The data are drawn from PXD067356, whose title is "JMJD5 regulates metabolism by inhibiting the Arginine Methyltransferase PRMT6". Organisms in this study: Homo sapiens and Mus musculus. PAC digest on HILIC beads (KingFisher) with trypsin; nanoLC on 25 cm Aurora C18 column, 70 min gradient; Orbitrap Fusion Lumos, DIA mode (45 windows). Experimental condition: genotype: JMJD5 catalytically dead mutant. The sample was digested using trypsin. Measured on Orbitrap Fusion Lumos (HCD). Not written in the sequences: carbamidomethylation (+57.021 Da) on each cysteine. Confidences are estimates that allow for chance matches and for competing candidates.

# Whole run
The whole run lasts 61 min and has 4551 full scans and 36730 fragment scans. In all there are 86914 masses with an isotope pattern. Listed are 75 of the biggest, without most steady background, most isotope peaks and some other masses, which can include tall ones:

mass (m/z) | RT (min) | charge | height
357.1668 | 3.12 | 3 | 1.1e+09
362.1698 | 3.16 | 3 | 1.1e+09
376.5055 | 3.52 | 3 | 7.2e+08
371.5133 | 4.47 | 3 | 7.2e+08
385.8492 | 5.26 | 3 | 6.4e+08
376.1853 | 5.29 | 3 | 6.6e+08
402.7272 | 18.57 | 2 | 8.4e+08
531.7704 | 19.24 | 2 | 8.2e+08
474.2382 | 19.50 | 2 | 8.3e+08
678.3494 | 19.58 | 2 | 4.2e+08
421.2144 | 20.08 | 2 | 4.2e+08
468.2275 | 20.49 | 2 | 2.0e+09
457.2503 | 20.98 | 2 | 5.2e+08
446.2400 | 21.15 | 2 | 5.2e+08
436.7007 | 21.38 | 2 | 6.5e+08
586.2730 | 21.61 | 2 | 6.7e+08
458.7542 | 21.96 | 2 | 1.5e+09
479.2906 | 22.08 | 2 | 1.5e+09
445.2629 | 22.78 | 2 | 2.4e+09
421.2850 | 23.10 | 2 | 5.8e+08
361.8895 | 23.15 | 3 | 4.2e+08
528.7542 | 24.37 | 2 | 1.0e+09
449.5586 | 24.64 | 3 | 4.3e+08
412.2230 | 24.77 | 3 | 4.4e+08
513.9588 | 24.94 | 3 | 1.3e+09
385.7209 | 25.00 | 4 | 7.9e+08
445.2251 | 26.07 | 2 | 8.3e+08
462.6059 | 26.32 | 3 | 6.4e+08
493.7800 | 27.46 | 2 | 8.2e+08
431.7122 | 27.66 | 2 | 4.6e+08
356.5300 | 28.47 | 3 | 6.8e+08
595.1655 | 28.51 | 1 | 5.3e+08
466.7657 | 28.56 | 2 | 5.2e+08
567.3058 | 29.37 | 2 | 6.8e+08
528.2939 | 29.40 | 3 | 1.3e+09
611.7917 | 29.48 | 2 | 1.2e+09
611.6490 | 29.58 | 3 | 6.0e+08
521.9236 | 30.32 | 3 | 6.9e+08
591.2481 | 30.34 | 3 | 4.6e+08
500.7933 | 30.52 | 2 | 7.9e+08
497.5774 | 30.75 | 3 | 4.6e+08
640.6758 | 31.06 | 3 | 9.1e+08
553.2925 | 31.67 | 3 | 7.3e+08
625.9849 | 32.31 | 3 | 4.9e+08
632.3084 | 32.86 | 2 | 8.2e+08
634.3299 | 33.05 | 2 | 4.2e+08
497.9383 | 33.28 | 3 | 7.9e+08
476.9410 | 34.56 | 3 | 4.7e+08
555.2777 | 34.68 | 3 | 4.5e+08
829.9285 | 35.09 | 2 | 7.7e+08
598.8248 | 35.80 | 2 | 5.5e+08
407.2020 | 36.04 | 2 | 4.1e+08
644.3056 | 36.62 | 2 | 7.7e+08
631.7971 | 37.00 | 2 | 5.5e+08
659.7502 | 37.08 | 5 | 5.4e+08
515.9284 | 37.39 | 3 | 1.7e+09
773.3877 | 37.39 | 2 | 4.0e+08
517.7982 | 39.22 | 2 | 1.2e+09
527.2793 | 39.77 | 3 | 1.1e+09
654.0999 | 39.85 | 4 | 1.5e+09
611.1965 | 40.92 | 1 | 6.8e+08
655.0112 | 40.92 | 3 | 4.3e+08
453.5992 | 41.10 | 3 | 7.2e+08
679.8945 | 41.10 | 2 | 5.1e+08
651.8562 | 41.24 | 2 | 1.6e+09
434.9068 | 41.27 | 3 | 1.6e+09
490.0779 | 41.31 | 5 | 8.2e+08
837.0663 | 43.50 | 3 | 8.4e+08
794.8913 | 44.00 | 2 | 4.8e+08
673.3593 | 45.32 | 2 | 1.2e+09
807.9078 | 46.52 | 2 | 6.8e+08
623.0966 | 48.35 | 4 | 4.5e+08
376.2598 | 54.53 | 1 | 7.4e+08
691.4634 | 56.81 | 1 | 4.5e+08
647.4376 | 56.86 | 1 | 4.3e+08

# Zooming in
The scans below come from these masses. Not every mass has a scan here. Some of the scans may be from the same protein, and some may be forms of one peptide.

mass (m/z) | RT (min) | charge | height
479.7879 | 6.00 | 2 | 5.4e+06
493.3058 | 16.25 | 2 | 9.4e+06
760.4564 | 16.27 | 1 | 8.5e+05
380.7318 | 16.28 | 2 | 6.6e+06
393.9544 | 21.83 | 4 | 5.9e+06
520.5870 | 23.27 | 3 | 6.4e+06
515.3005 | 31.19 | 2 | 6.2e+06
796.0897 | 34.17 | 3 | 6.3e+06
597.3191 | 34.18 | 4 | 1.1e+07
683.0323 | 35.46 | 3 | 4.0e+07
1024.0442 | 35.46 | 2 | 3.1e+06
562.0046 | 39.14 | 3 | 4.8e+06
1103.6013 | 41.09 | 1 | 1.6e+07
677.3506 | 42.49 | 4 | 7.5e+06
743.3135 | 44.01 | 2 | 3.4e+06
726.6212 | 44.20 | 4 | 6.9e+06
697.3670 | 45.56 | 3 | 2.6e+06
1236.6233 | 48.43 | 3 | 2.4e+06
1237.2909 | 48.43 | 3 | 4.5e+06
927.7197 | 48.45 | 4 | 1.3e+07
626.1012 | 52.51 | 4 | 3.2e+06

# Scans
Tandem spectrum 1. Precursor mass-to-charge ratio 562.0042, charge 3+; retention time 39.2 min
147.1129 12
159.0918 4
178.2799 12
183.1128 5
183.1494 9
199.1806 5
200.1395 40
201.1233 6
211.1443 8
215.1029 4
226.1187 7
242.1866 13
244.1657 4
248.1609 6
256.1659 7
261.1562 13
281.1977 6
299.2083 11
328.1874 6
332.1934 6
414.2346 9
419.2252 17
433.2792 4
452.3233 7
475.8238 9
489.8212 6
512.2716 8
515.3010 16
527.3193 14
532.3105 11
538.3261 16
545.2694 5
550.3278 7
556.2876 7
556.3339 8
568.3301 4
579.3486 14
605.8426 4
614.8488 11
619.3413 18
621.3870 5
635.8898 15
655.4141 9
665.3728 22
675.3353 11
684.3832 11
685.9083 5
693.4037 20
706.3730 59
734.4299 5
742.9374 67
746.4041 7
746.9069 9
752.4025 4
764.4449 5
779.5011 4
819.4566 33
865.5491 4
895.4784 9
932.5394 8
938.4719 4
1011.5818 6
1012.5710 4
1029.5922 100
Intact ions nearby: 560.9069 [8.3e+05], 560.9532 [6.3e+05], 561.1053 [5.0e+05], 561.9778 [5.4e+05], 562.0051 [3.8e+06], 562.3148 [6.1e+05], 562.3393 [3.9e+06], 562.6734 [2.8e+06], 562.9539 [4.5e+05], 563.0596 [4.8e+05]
Annotated peaks:
| m/z | ion |
|---|---|
| 147.11 | y1 |
| 183.11 | b2-NH3 |
| 183.15 | int. PL-CO |
| 200.14 | b2 |
| 201.12 | int. LS |
| 211.14 | int. PL |
| 215.10 | int. VD |
| 242.19 | int. LK |
| 261.16 | y2 |
| 281.20 | b3-H2O |
| 299.21 | b3 |
| 328.19 | int. VDL |
| 332.19 | y3 |
| 414.23 | b4 |
| 419.23 | y4 |
| 433.28 | b8(2+) |
| 452.32 | int. LKPL |
| 489.82 | b9(2+) |
| 515.30 | y10(2+) |
| 527.32 | b5 |
| 532.31 | y5 |
| 538.33 | y15(3+) |
| 556.33 | precursor-NH3(3+) |
| 579.35 | y11(2+) |
| 619.34 | y6 |
| 635.89 | y12(2+) |
| 655.41 | b6 |
| 693.40 | y13(2+) |
| 706.37 | y7 |
| 734.43 | y14-NH3(2+) |
| 742.94 | y14(2+) |
| 819.46 | y8 |
| 865.55 | b8 |
| 932.54 | y9 |
| 1011.58 | y10-H2O |
| 1012.57 | y10-NH3 |
| 1029.59 | y10 |
Proposed peptide: AKVDLKPLLSSLSANK
Probability correct: 0.99

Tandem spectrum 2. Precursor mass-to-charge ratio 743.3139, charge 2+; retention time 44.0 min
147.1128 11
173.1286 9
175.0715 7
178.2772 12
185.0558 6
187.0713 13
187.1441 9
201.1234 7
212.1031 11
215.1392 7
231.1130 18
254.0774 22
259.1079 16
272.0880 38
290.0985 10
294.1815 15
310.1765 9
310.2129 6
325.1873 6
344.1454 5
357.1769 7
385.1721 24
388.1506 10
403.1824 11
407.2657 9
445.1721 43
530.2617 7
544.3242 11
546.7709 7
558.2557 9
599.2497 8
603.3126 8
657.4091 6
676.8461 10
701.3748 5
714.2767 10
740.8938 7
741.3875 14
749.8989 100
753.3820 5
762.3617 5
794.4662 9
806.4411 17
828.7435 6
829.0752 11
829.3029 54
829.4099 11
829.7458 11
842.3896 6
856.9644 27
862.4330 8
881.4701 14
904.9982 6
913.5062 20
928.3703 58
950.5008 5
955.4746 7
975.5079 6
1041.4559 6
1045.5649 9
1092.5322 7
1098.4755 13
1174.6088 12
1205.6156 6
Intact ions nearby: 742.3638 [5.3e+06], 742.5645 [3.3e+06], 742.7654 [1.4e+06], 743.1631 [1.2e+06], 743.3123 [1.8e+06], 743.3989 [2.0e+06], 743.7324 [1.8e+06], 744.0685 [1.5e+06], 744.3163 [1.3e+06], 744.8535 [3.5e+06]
Annotated peaks:
| m/z | ion |
|---|---|
| 147.11 | y1 |
| 231.11 | a2 |
| 259.11 | b2 |
| 310.18 | y2 |
| 388.15 | b3 |
| 445.17 | b4 |
| 530.26 | a5 |
| 558.26 | b5 |
| 599.25 | y4 |
| 714.28 | y5 |
| 829.30 | y6 |
| 928.37 | y7 |
| 1041.46 | y8 |
| 1098.48 | y9 |
Proposed peptide: [Gln->pyro-Glu]-QFEGLVDDCEYK
Probability correct: 0.99

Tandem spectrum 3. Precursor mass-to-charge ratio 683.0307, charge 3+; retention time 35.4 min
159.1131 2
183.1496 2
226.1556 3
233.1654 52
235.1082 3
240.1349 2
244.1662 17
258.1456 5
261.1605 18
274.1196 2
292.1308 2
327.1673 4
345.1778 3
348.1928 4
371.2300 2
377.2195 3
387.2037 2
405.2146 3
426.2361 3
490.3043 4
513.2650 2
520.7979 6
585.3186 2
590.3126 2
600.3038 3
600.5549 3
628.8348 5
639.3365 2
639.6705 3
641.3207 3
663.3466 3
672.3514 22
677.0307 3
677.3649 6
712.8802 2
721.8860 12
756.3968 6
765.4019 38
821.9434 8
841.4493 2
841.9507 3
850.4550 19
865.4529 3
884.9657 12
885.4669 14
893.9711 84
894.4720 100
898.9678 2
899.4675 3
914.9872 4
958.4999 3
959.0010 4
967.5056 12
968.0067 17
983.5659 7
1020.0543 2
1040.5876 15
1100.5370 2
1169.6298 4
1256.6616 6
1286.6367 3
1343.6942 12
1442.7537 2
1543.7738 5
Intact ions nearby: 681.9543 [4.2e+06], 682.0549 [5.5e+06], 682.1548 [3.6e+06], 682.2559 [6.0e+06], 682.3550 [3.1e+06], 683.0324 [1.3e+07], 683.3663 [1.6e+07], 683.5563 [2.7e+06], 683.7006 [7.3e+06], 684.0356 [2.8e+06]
Annotated peaks:
| m/z | ion |
|---|---|
| 226.16 | y2-H2O |
| 233.17 | a2 |
| 235.11 | int. FS |
| 240.13 | int. SGL-H2O |
| 244.17 | y2 |
| 258.15 | int. SGL |
| 261.16 | b2 |
| 274.12 | int. FSG-H2O |
| 292.13 | int. FSG |
| 345.18 | int. SGLS |
| 348.19 | b3 |
| 377.22 | a4 |
| 387.20 | b4-H2O |
| 405.21 | b4 |
| 520.80 | y10(2+) |
| 585.32 | y11(2+) |
| 628.83 | y12(2+) |
| 663.35 | y13-H2O(2+) |
| 672.35 | y13(2+) |
| 677.03 | precursor-H2O(3+) |
| 677.36 | precursor-NH3(3+) |
| 712.88 | y14-H2O(2+) |
| 721.89 | y14(2+) |
| 756.40 | y15-H2O(2+) |
| 765.40 | y15(2+) |
| 821.94 | y16(2+) |
| 841.45 | y17-H2O(2+) |
| 841.95 | y17-H2O(2+) 13C |
| 850.46 | y17(2+) |
| 884.97 | y18-H2O(2+) |
| 885.47 | y18-H2O(2+) 13C |
| 893.97 | y18(2+) |
| 894.47 | y18(2+) 13C |
| 958.50 | y19-H2O(2+) |
| 959.00 | y19-NH3(2+) |
| 967.51 | y19(2+) |
| 968.01 | y19(2+) 13C |
| 983.57 | y9 |
| 1040.59 | y10 |
| 1169.63 | y11 |
| 1256.66 | y12 |
| 1343.69 | y13 |
| 1442.75 | y14 |
Proposed peptide: LFSGLSVSSEGPSQRLGTPK
Probability correct: 0.99

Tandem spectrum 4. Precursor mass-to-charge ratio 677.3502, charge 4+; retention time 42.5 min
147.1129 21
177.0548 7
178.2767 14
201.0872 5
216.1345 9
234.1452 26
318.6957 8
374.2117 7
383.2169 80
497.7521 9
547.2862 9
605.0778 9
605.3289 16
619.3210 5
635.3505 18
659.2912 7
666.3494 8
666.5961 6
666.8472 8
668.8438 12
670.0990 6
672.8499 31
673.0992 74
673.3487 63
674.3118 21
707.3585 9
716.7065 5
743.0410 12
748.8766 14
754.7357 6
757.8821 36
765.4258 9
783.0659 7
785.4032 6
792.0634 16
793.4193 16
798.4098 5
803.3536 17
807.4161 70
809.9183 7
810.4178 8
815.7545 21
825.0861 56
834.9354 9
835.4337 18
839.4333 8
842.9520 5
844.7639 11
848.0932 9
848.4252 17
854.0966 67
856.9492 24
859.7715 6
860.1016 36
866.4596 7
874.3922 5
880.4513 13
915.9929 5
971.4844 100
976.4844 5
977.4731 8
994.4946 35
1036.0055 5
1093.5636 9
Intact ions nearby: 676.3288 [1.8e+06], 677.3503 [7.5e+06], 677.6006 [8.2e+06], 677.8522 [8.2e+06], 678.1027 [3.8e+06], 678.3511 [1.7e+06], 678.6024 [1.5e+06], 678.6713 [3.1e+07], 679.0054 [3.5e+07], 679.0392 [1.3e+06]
Annotated peaks:
| m/z | ion |
|---|---|
| 147.11 | y1 |
| 201.09 | int. EA |
| 216.13 | y2-H2O |
| 234.15 | y2 |
| 318.70 | y5(2+) |
| 374.21 | y6-H2O(2+) |
| 383.22 | y6(2+) |
| 497.75 | y8(2+) |
| 547.29 | y9(2+) |
| 605.08 | y21(4+) |
| 605.33 | y21(4+) 13C |
| 635.35 | y17(3+) |
| 672.85 | precursor-H2O(4+) |
| 673.10 | precursor-NH3(4+) |
| 673.35 | precursor-NH3(4+) 13C |
| 674.31 | b6 |
| 707.36 | b13(2+) |
| 716.71 | y19(3+) |
| 743.04 | b20(3+) |
| 748.88 | b14-H2O(2+) |
| 757.88 | b14(2+) |
| 765.43 | y6 |
| 792.06 | b21(3+) |
| 798.41 | b15-H2O(2+) |
| 803.35 | b7 |
| 807.42 | b15(2+) |
| 825.09 | b22(3+) |
| 854.10 | b23(3+) |
| 856.95 | b16(2+) |
| 874.39 | b8 |
| 880.45 | y7 |
| 971.48 | b18(2+) |
| 976.48 | y8-H2O |
| 977.47 | y8-NH3 |
| 994.49 | y8 |
| 1036.01 | b19(2+) |
| 1093.56 | y9 |
Proposed peptide: SSDRLDEAAQRLATVVNDERFVSK
Probability correct: 0.99

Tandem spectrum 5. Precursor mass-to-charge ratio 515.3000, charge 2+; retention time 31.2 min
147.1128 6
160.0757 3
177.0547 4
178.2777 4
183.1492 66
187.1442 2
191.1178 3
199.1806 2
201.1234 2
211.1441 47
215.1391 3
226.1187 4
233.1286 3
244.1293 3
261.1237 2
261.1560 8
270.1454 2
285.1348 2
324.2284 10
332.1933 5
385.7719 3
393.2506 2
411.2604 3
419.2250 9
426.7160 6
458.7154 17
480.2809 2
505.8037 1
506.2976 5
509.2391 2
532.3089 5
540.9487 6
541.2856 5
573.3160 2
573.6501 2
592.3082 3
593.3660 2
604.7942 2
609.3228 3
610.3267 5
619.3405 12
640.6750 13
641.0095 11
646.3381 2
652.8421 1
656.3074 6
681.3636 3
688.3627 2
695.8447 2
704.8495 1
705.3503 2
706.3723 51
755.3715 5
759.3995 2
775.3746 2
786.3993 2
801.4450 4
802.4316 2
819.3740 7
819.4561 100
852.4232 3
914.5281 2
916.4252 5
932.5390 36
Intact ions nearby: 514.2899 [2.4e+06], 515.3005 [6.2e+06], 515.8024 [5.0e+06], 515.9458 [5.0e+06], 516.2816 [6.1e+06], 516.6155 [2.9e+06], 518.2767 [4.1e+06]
Compared with scan 1, the neutral mass is about 654.41 Da lighter. Shared peaks include that scan's y2, y3, y4, y5, y6, y7, y8 and y9. Moved by the same mass: that scan's b8 to 211.14 (b2 here).
Annotated peaks:
| m/z | ion |
|---|---|
| 147.11 | y1 |
| 183.15 | a2 |
| 201.12 | int. LS |
| 211.14 | b2 |
| 244.13 | y2-NH3 |
| 261.16 | y2 |
| 324.23 | b3 |
| 332.19 | y3 |
| 393.25 | b4-H2O |
| 411.26 | b4 |
| 419.23 | y4 |
| 480.28 | b5-H2O |
| 506.30 | precursor-H2O(2+) |
| 532.31 | y5 |
| 593.37 | b6-H2O |
| 619.34 | y6 |
| 688.36 | y7-H2O |
| 706.37 | y7 |
| 801.45 | y8-H2O |
| 802.43 | y8-NH3 |
| 819.46 | y8 |
| 914.53 | y9-H2O |
| 932.54 | y9 |
Proposed peptide: PLLSSLSANK
Probability correct: 0.99

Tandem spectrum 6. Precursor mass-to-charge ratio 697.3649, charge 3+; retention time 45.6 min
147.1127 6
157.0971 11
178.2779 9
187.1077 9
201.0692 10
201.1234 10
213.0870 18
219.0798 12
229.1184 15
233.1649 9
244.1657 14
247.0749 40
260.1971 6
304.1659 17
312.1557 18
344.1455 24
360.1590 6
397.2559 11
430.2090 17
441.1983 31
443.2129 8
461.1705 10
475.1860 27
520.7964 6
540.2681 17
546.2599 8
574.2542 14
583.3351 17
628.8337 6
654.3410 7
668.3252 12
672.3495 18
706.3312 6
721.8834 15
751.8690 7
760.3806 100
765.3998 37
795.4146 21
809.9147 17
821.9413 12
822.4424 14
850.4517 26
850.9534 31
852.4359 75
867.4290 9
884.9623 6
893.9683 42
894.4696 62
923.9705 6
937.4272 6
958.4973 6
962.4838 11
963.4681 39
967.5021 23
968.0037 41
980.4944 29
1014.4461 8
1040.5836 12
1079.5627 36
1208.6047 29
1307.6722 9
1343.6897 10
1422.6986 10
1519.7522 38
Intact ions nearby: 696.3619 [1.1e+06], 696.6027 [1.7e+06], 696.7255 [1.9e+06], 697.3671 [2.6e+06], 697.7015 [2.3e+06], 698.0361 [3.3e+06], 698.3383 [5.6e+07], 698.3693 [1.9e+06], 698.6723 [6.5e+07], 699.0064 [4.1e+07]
Compared with scan 3, the neutral mass is about 43.00 Da heavier. The peaks in common include that scan's y13, y13(2+), y14(2+), y15(2+), y16(2+), y17(2+), y18(2+) and y19(2+). Moved by the same mass: scan 3's b2 to 304.17.
Annotated peaks:
| m/z | ion |
|---|---|
| 147.11 | y1 |
| 157.10 | b1 |
| 244.17 | y2 |
| 304.17 | b2 |
| 430.21 | b4-H2O |
| 520.80 | y10(2+) |
| 628.83 | y12(2+) |
| 672.35 | y13(2+) |
| 721.88 | y14(2+) |
| 765.40 | y15(2+) |
| 821.94 | y16(2+) |
| 822.44 | y16(2+) 13C |
| 850.45 | y17(2+) |
| 850.95 | y17(2+) 13C |
| 884.96 | y18-H2O(2+) |
| 893.97 | y18(2+) |
| 894.47 | y18(2+) 13C |
| 923.97 | b18(2+) |
| 958.50 | y19-H2O(2+) |
| 967.50 | y19(2+) |
| 968.00 | y19(2+) 13C |
| 1040.58 | y10 |
| 1343.69 | y13 |
Proposed peptide: [Carbamyl]-LFSGLSVSSEGPSQRLGTPK
Probability correct: 0.75

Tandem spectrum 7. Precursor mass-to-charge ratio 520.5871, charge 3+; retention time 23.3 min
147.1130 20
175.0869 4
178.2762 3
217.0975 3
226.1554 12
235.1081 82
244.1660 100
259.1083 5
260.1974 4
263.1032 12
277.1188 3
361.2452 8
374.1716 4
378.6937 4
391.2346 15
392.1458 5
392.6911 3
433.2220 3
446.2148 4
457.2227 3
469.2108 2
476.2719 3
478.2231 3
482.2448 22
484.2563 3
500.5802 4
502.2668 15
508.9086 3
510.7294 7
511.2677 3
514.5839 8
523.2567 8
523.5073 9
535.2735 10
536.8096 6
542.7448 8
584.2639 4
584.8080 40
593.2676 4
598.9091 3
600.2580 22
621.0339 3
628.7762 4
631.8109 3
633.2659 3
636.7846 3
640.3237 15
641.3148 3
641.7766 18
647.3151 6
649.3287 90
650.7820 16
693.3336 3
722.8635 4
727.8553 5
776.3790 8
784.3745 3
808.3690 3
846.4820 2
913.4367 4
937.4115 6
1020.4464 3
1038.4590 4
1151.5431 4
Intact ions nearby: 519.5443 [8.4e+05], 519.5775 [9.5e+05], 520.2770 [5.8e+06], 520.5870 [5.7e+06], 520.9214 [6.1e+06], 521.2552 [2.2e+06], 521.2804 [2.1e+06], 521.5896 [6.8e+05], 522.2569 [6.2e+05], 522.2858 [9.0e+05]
Annotated peaks:
| m/z | ion |
|---|---|
| 147.11 | y1 |
| 235.11 | a2 |
| 259.11 | int. FE-H2O |
| 260.20 | y2 |
| 263.10 | b2 |
| 277.12 | int. FE |
| 361.25 | y3 |
| 392.15 | b3 |
| 392.69 | b6(2+) |
| 433.22 | y11(3+) |
| 457.22 | y8(2+) |
| 476.27 | y4 |
| 478.22 | b8(2+) |
| 482.24 | y12(3+) |
| 514.58 | precursor-H2O(3+) |
| 535.27 | y9(2+) |
| 542.74 | b9(2+) |
| 584.81 | y10(2+) |
| 600.26 | b10(2+) |
| 640.32 | y11-H2O(2+) |
| 641.78 | b11-H2O(2+) |
| 647.32 | b5 |
| 649.33 | y11(2+) |
| 650.78 | b11(2+) |
| 722.86 | y12(2+) |
| 776.38 | y7 |
| 784.37 | b6 |
| 913.44 | y8 |
Proposed peptide: DFEVRHGNEDTIK
Probability correct: 0.99

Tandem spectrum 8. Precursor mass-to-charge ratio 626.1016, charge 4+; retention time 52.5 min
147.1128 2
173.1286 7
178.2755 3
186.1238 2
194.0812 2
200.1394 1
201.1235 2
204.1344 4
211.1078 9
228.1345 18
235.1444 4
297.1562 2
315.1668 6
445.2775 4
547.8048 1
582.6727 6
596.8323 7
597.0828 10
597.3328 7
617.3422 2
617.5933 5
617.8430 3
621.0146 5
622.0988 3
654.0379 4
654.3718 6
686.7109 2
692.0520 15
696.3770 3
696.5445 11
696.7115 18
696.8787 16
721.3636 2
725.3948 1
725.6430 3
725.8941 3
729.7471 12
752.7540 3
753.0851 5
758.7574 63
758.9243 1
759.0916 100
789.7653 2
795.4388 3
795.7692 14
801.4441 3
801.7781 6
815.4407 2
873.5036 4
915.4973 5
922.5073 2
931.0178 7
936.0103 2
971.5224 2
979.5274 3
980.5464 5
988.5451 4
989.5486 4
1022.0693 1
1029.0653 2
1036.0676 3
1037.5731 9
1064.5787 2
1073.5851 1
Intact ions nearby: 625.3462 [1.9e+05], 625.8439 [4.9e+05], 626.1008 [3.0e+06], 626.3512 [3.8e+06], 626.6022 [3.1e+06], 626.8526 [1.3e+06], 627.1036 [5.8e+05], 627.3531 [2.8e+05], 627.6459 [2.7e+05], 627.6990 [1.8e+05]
Annotated peaks:
| m/z | ion |
|---|---|
| 147.11 | y1 |
| 173.13 | int. SL-CO |
| 186.12 | y2-H2O |
| 200.14 | a2 |
| 201.12 | int. SL |
| 204.13 | y2 |
| 211.11 | b2-NH3 |
| 228.13 | b2 |
| 297.16 | b3-H2O |
| 315.17 | b3 |
| 445.28 | y4 |
| 582.67 | y16(3+) |
| 596.83 | b11-NH3(2+) |
| 597.33 | b11-NH3(2+) 13C |
| 621.01 | y17(3+) |
| 654.04 | y18(3+) |
| 654.37 | y18(3+) 13C |
| 692.05 | y19(3+) |
| 729.75 | y20(3+) |
| 758.76 | y21(3+) |
| 759.09 | y21(3+) 13C |
| 801.44 | y22(3+) |
| 801.78 | y22(3+) 13C |
| 873.50 | y16(2+) |
| 922.51 | b9-H2O |
| 931.02 | y17(2+) |
| 980.55 | y18(2+) |
| 1029.07 | b19(2+) |
| 1037.57 | y19(2+) |
Proposed peptide: VQSLNVDAIIRGGLTRFTDQLGK
Probability correct: 0.90

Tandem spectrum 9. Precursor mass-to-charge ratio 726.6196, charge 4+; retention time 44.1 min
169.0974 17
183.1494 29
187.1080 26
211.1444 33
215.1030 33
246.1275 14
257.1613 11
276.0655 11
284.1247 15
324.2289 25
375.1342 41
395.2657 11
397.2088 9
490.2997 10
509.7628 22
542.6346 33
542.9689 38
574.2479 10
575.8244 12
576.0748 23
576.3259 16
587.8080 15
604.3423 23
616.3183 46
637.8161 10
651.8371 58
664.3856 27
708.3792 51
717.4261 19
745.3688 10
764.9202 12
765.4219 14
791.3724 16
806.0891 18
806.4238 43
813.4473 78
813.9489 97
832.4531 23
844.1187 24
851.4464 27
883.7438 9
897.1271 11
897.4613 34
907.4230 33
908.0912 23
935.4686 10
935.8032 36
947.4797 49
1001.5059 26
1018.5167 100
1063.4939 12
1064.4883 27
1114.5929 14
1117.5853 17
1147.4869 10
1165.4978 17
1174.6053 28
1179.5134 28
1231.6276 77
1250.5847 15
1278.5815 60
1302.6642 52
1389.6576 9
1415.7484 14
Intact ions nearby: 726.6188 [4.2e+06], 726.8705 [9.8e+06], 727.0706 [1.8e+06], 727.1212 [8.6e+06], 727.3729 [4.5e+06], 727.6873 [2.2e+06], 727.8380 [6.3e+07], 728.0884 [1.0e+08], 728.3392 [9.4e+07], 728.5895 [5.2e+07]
Annotated peaks:
| m/z | ion |
|---|---|
| 183.15 | int. LP-CO |
| 187.11 | a2 |
| 211.14 | int. LP |
| 215.10 | b2 |
| 276.07 | int. DC |
| 324.23 | int. LPL |
| 375.13 | b3 |
| 395.27 | int. PLLA |
| 490.30 | y4 |
| 509.76 | y9(2+) |
| 542.63 | y16(3+) |
| 542.97 | y16(3+) 13C |
| 574.25 | b10-H2O(2+) |
| 587.81 | y11(2+) |
| 604.34 | y5 |
| 616.32 | y12(2+) |
| 651.84 | y13(2+) |
| 708.38 | y14(2+) |
| 717.43 | y6 |
| 764.92 | y15(2+) |
| 765.42 | y15(2+) 13C |
| 806.09 | y23(3+) |
| 806.42 | y23(3+) 13C |
| 813.45 | y16(2+) |
| 813.95 | y16(2+) 13C |
| 832.45 | y7 |
| 897.13 | y25(3+) |
| 897.46 | y25(3+) 13C |
| 935.47 | y26(3+) |
| 947.48 | y8 |
| 1018.52 | y9 |
| 1117.59 | y10 |
| 1147.49 | b10-H2O |
| 1165.50 | b10 |
| 1174.61 | y11 |
| 1231.63 | y12 |
| 1250.58 | a11 |
| 1278.58 | b11 |
| 1302.66 | y13 |
| 1415.75 | y14 |
Proposed peptide: VDCLSSERMSLPLLAGGVADDINTNKK
Probability correct: 0.99

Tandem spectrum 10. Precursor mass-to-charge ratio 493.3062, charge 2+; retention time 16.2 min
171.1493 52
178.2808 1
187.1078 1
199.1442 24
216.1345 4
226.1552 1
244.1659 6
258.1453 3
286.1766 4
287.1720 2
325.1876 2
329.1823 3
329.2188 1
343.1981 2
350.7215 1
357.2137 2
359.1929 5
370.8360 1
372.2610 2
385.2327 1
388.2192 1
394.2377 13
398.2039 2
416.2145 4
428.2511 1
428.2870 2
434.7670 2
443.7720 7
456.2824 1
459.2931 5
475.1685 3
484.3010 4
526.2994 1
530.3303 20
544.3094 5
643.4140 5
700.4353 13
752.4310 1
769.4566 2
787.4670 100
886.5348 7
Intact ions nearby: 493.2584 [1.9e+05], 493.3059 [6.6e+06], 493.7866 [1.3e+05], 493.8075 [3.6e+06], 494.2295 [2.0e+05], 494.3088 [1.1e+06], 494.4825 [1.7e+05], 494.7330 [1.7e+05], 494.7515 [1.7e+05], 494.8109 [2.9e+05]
Annotated peaks:
| m/z | ion |
|---|---|
| 171.15 | a2 |
| 187.11 | int. VS |
| 199.14 | b2 |
| 216.13 | int. SK |
| 226.16 | y2-H2O |
| 244.17 | y2 |
| 258.15 | int. SGI |
| 286.18 | b3 |
| 287.17 | int. ASK |
| 325.19 | b4-H2O |
| 329.18 | int. SGIA |
| 343.20 | b4 |
| 350.72 | y7(2+) |
| 357.21 | int. VSGI |
| 372.26 | y3 |
| 385.23 | y8-H2O(2+) |
| 394.24 | y8(2+) |
| 428.29 | a5 |
| 434.77 | y9-H2O(2+) |
| 443.77 | y9(2+) |
| 456.28 | b5 |
| 459.29 | y4 |
| 484.30 | precursor-H2O(2+) |
| 530.33 | y5 |
| 643.41 | y6 |
| 700.44 | y7 |
| 769.46 | y8-H2O |
| 787.47 | y8 |
| 886.53 | y9 |
Proposed peptide: VVSGIASKPK
Probability correct: 0.99

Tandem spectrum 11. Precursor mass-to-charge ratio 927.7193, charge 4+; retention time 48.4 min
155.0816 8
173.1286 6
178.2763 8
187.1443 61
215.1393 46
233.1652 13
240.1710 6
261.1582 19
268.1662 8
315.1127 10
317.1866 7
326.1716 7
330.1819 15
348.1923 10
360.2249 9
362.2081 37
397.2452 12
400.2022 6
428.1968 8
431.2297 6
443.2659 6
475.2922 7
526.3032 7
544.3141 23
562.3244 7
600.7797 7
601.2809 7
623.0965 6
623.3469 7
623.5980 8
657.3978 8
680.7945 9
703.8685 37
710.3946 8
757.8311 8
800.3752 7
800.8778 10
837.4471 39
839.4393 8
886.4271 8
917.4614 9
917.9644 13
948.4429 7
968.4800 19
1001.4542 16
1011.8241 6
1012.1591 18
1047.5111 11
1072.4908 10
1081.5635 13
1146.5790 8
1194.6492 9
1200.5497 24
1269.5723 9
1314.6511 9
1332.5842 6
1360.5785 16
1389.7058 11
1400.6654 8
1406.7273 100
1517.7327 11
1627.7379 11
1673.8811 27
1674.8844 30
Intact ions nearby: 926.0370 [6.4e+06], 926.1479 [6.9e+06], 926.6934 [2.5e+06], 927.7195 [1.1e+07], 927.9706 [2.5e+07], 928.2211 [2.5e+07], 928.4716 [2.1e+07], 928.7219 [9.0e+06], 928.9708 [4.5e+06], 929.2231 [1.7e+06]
Annotated peaks:
| m/z | ion |
|---|---|
| 155.08 | int. PG |
| 187.14 | a2 |
| 215.14 | b2 |
| 261.16 | y2 |
| 268.17 | int. PGL |
| 315.11 | int. CPG |
| 326.17 | int. LPD |
| 330.18 | int. FLS-H2O |
| 348.19 | int. FLS |
| 360.22 | y3 |
| 362.21 | b3 |
| 428.20 | int. CPGL |
| 475.29 | b4 |
| 544.31 | b5-H2O |
| 562.32 | b5 |
| 657.40 | b6-H2O |
| 703.87 | y12(2+) |
| 710.39 | y6 |
| 837.45 | y15(2+) |
| 839.44 | y7 |
| 917.46 | y16(2+) |
| 917.96 | y16(2+) 13C |
| 968.48 | y8 |
| 1011.82 | y27(3+) |
| 1012.16 | y27(3+) 13C |
| 1081.56 | y9 |
| 1194.65 | y10 |
| 1389.71 | y12-NH3 |
| 1406.73 | y12 |
| 1673.88 | y15 |
| 1674.88 | y15 13C |
Proposed peptide: TLFLSIPESRSSIEDAQCPGLPDLIEENHVVNK
Probability correct: 0.90

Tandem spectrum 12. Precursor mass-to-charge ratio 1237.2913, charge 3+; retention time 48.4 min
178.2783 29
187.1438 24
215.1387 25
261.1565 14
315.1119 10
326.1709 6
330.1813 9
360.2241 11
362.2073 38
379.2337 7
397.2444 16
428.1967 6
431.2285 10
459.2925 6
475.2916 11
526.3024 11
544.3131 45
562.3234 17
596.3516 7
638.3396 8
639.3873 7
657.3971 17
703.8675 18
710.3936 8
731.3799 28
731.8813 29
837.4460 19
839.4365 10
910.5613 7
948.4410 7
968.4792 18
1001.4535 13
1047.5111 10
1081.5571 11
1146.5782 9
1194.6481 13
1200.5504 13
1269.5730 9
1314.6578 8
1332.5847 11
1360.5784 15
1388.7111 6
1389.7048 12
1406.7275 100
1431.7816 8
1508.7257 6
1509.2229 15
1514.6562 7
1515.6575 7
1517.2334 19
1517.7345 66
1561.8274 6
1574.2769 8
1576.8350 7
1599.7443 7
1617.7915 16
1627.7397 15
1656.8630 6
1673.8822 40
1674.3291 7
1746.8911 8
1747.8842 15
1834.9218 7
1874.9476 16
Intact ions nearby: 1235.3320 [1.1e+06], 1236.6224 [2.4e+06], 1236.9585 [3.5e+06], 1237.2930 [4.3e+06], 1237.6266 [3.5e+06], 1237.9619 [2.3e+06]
Annotated peaks:
| m/z | ion |
|---|---|
| 187.14 | a2 |
| 215.14 | b2 |
| 261.16 | y2 |
| 315.11 | int. CPG |
| 326.17 | int. LPD |
| 360.22 | y3 |
| 362.21 | b3 |
| 428.20 | int. CPGL |
| 459.29 | y4 |
| 475.29 | b4 |
| 544.31 | b5-H2O |
| 562.32 | b5 |
| 596.35 | y5 |
| 657.40 | b6-H2O |
| 703.87 | y12(2+) |
| 710.39 | y6 |
| 837.45 | y15(2+) |
| 839.44 | y7 |
| 968.48 | y8 |
| 1081.56 | y9 |
| 1194.65 | y10 |
| 1314.66 | b24(2+) |
| 1388.71 | y12-H2O |
| 1389.70 | y12-NH3 |
| 1406.73 | y12 |
| 1431.78 | b13 |
| 1508.73 | y27-H2O(2+) |
| 1509.22 | y27-NH3(2+) |
| 1517.73 | y27(2+) |
| 1574.28 | y28(2+) |
| 1576.84 | y14 |
| 1617.79 | y29(2+) |
| 1656.86 | y15-NH3 |
| 1673.88 | y15 |
| 1674.33 | y30(2+) |
| 1746.89 | b16 |
| 1747.88 | b16 13C |
Proposed peptide: TLFLSIPESRSSIEDAQ[Deamidated]CPGLPDLIEENHVVNK selected as M+1
Probability correct: 0.45
Next best: TLFLSIPESRSSIEDAQCPGLPDLIEENHVVNK selected as M+2 (prob. 0.45)

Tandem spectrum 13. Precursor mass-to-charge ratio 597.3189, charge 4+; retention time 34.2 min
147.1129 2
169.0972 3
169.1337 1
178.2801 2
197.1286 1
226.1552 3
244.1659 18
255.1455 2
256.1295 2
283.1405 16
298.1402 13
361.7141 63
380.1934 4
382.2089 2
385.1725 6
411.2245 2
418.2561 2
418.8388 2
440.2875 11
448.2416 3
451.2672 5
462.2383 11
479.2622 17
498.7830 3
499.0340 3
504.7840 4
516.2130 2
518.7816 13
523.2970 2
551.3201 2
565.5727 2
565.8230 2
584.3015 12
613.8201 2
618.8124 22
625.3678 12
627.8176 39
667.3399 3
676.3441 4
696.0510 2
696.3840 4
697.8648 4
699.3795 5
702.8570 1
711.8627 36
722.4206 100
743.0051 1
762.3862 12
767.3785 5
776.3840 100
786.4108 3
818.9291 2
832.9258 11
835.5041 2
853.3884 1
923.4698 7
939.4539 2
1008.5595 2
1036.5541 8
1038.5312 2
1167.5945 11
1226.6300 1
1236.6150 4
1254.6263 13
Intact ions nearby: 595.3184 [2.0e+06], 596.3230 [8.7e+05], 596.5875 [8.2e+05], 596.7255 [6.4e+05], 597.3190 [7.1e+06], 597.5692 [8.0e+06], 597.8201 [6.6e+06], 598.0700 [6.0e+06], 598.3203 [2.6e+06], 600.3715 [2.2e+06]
Annotated peaks:
| m/z | ion |
|---|---|
| 147.11 | y1 |
| 169.10 | b2-H2O |
| 169.13 | int. PV-CO |
| 197.13 | int. PV |
| 226.16 | y2-H2O |
| 244.17 | y2 |
| 256.13 | int. SPA |
| 283.14 | int. PGQ |
| 298.14 | int. PAE |
| 361.71 | y7(2+) |
| 380.19 | int. PGQP |
| 382.21 | int. GQPV |
| 385.17 | int. SPAE |
| 411.22 | int. PAEI |
| 418.26 | y8(2+) |
| 440.29 | y4 |
| 462.24 | b8(2+) |
| 479.26 | int. PGQPV |
| 518.78 | b9(2+) |
| 551.32 | y5-NH3 |
| 584.30 | b10(2+) |
| 618.81 | b11-H2O(2+) |
| 625.37 | y6 |
| 627.82 | b11(2+) |
| 667.34 | b12-H2O(2+) |
| 676.34 | b12(2+) |
| 699.38 | b6 |
| 702.86 | b13-H2O(2+) |
| 711.86 | b13(2+) |
| 722.42 | y7 |
| 767.38 | b14-H2O(2+) |
| 776.38 | b14(2+) |
| 786.41 | b7 |
| 832.93 | b15(2+) |
| 835.50 | y8 |
| 923.47 | b8 |
| 1008.56 | a9 |
| 1036.55 | b9 |
| 1167.59 | b10 |
| 1226.63 | a11 |
| 1236.62 | b11-H2O |
| 1254.63 | b11 |
Proposed peptide: VSRNLESHLMSPAEIPGQPVPK
Probability correct: 0.99

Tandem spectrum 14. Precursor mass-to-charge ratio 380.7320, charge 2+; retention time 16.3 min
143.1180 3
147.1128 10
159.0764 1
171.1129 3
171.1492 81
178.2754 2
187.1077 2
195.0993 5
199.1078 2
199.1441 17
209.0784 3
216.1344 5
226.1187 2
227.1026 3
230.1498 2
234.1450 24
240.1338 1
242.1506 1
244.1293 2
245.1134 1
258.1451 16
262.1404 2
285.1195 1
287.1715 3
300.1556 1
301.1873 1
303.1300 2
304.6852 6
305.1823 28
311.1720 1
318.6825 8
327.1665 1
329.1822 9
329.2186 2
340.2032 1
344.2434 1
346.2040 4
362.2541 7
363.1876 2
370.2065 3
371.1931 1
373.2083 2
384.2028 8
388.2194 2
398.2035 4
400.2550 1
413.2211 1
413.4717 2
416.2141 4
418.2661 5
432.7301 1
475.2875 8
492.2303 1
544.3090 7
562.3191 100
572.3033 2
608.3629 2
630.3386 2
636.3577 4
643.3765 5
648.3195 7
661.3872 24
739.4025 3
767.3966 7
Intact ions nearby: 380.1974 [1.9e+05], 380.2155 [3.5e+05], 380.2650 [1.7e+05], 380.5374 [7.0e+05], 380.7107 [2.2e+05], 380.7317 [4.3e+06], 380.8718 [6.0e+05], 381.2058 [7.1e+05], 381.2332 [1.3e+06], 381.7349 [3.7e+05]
Against scan 10, the neutral mass is about 225.15 Da lighter. The peaks in common include scan 10's b2. Shifted by that mass: scan 10's y3 to 147.11 (y1 here), y4 to 234.15 (y2 here), y5 to 305.18 (y3 here), y6 to 418.27 (y4 here), y7 to 475.29 (y5 here).
Annotated peaks:
| m/z | ion |
|---|---|
| 143.12 | int. GI-CO |
| 147.11 | y1 |
| 159.08 | int. AS |
| 171.11 | int. GI |
| 171.15 | a2 |
| 187.11 | int. VS |
| 199.14 | b2 |
| 216.13 | y2-H2O |
| 226.12 | int. VSG-H2O |
| 234.15 | y2 |
| 240.13 | int. SGI-H2O |
| 242.15 | int. GIA |
| 244.13 | int. VSG |
| 258.15 | int. SGI |
| 287.17 | y3-H2O |
| 305.18 | y3 |
| 329.18 | int. SGIA |
| 400.26 | y4-H2O |
| 418.27 | y4 |
| 475.29 | y5 |
| 544.31 | y6-H2O |
| 562.32 | y6 |
| 643.38 | y7-H2O |
| 661.39 | y7 |
Proposed peptide: VVSGIASK
Probability correct: 0.99

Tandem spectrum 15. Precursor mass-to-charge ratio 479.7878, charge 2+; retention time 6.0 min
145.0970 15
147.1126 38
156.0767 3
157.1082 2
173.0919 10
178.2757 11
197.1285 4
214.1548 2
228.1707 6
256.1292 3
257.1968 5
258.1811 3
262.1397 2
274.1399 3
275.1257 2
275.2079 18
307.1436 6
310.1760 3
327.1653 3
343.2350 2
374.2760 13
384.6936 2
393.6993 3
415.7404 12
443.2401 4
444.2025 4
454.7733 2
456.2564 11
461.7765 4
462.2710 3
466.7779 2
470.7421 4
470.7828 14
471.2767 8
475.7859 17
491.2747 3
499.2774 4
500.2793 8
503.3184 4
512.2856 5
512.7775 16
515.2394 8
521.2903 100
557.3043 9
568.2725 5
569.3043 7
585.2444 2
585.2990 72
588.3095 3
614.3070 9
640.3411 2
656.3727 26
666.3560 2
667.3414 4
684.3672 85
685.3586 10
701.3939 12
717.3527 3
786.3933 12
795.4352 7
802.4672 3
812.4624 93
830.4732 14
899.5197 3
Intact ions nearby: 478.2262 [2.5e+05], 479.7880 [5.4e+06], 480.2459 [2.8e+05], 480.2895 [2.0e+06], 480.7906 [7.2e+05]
Annotated peaks:
| m/z | ion |
|---|---|
| 147.11 | y1 |
| 228.17 | int. VK |
| 257.20 | y2-H2O |
| 258.18 | y2-NH3 |
| 275.21 | y2 |
| 374.28 | y3 |
| 456.26 | b4 |
| 470.78 | precursor-H2O(2+) |
| 471.28 | precursor-NH3(2+) |
| 503.32 | y4 |
| 557.30 | a5 |
| 568.27 | b5-NH3 |
| 585.30 | b5 |
| 656.37 | a6 |
| 666.36 | b6-H2O |
| 667.34 | b6-NH3 |
| 684.37 | b6 |
| 795.44 | b7-NH3 |
| 802.47 | y7 |
| 812.46 | b7 |
Proposed peptide: RAVEEVKK
Probability correct: 0.99
Likely interfering peptide: TATAVAHCK/2 at m/z 479.74, with b2 173.09, b3 274.14, y2 307.14, y3 444.20, y4 515.24, y5 614.31, y7 786.39

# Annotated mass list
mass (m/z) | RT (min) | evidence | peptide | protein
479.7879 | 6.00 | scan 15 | RAVEEVKK | QKI
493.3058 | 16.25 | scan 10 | VVSGIASKPK | DLGAP5
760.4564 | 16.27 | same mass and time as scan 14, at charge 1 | VVSGIASK | DLGAP5
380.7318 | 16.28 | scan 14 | VVSGIASK | DLGAP5
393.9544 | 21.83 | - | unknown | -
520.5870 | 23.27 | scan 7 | DFEVRHGNEDTIK | XAB2
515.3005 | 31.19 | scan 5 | PLLSSLSANK | EIF4ENIF1
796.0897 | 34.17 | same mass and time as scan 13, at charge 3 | VSRNLESHLMSPAEIPGQPVPK | EIF4ENIF1
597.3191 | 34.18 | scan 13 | VSRNLESHLMSPAEIPGQPVPK | EIF4ENIF1
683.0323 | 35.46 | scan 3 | LFSGLSVSSEGPSQRLGTPK | DLGAP5
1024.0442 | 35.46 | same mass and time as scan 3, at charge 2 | LFSGLSVSSEGPSQRLGTPK | DLGAP5
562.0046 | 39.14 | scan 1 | AKVDLKPLLSSLSANK | EIF4ENIF1
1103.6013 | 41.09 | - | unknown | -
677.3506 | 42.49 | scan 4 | SSDRLDEAAQRLATVVNDERFVSK | XAB2
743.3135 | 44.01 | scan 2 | [Gln->pyro-Glu]-QFEGLVDDCEYK | DLGAP5
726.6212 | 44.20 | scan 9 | VDCLSSERMSLPLLAGGVADDINTNKK | DLGAP5
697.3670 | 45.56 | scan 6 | [Carbamyl]-LFSGLSVSSEGPSQRLGTPK (uncertain) | DLGAP5, if the peptide is right
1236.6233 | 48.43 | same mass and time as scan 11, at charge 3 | TLFLSIPESRSSIEDAQCPGLPDLIEENHVVNK | DLGAP5
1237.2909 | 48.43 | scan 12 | TLFLSIPESRSSIEDAQ[Deamidated]CPGLPDLIEENHVVNK selected as M+1 (uncertain) | DLGAP5
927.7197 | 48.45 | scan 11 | TLFLSIPESRSSIEDAQCPGLPDLIEENHVVNK | DLGAP5
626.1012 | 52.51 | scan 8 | VQSLNVDAIIRGGLTRFTDQLGK | XAB2

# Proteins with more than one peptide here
- Scans 1, 5 and 13: 3 peptides of Eukaryotic translation initiation factor 4E transporter (EIF4ENIF1, Q9NRA8). These scans cover residues 405-420 and 503-524 of its 985 residues.
- Scans 2, 3, 9, 10, 11, 12 and 14: 6 peptides of Disks large-associated protein 5 (DLGAP5, Q15398). These scans cover residues 484-495, 554-563, 622-641, 679-711 and 716-742 of its 846 residues. Scan 6 may belong here too.
- Scans 4, 7 and 8: 3 peptides of Pre-mRNA-splicing factor SYF1 (XAB2, Q9HCS7). These scans cover residues 189-212, 235-257 and 709-721 of its 855 residues.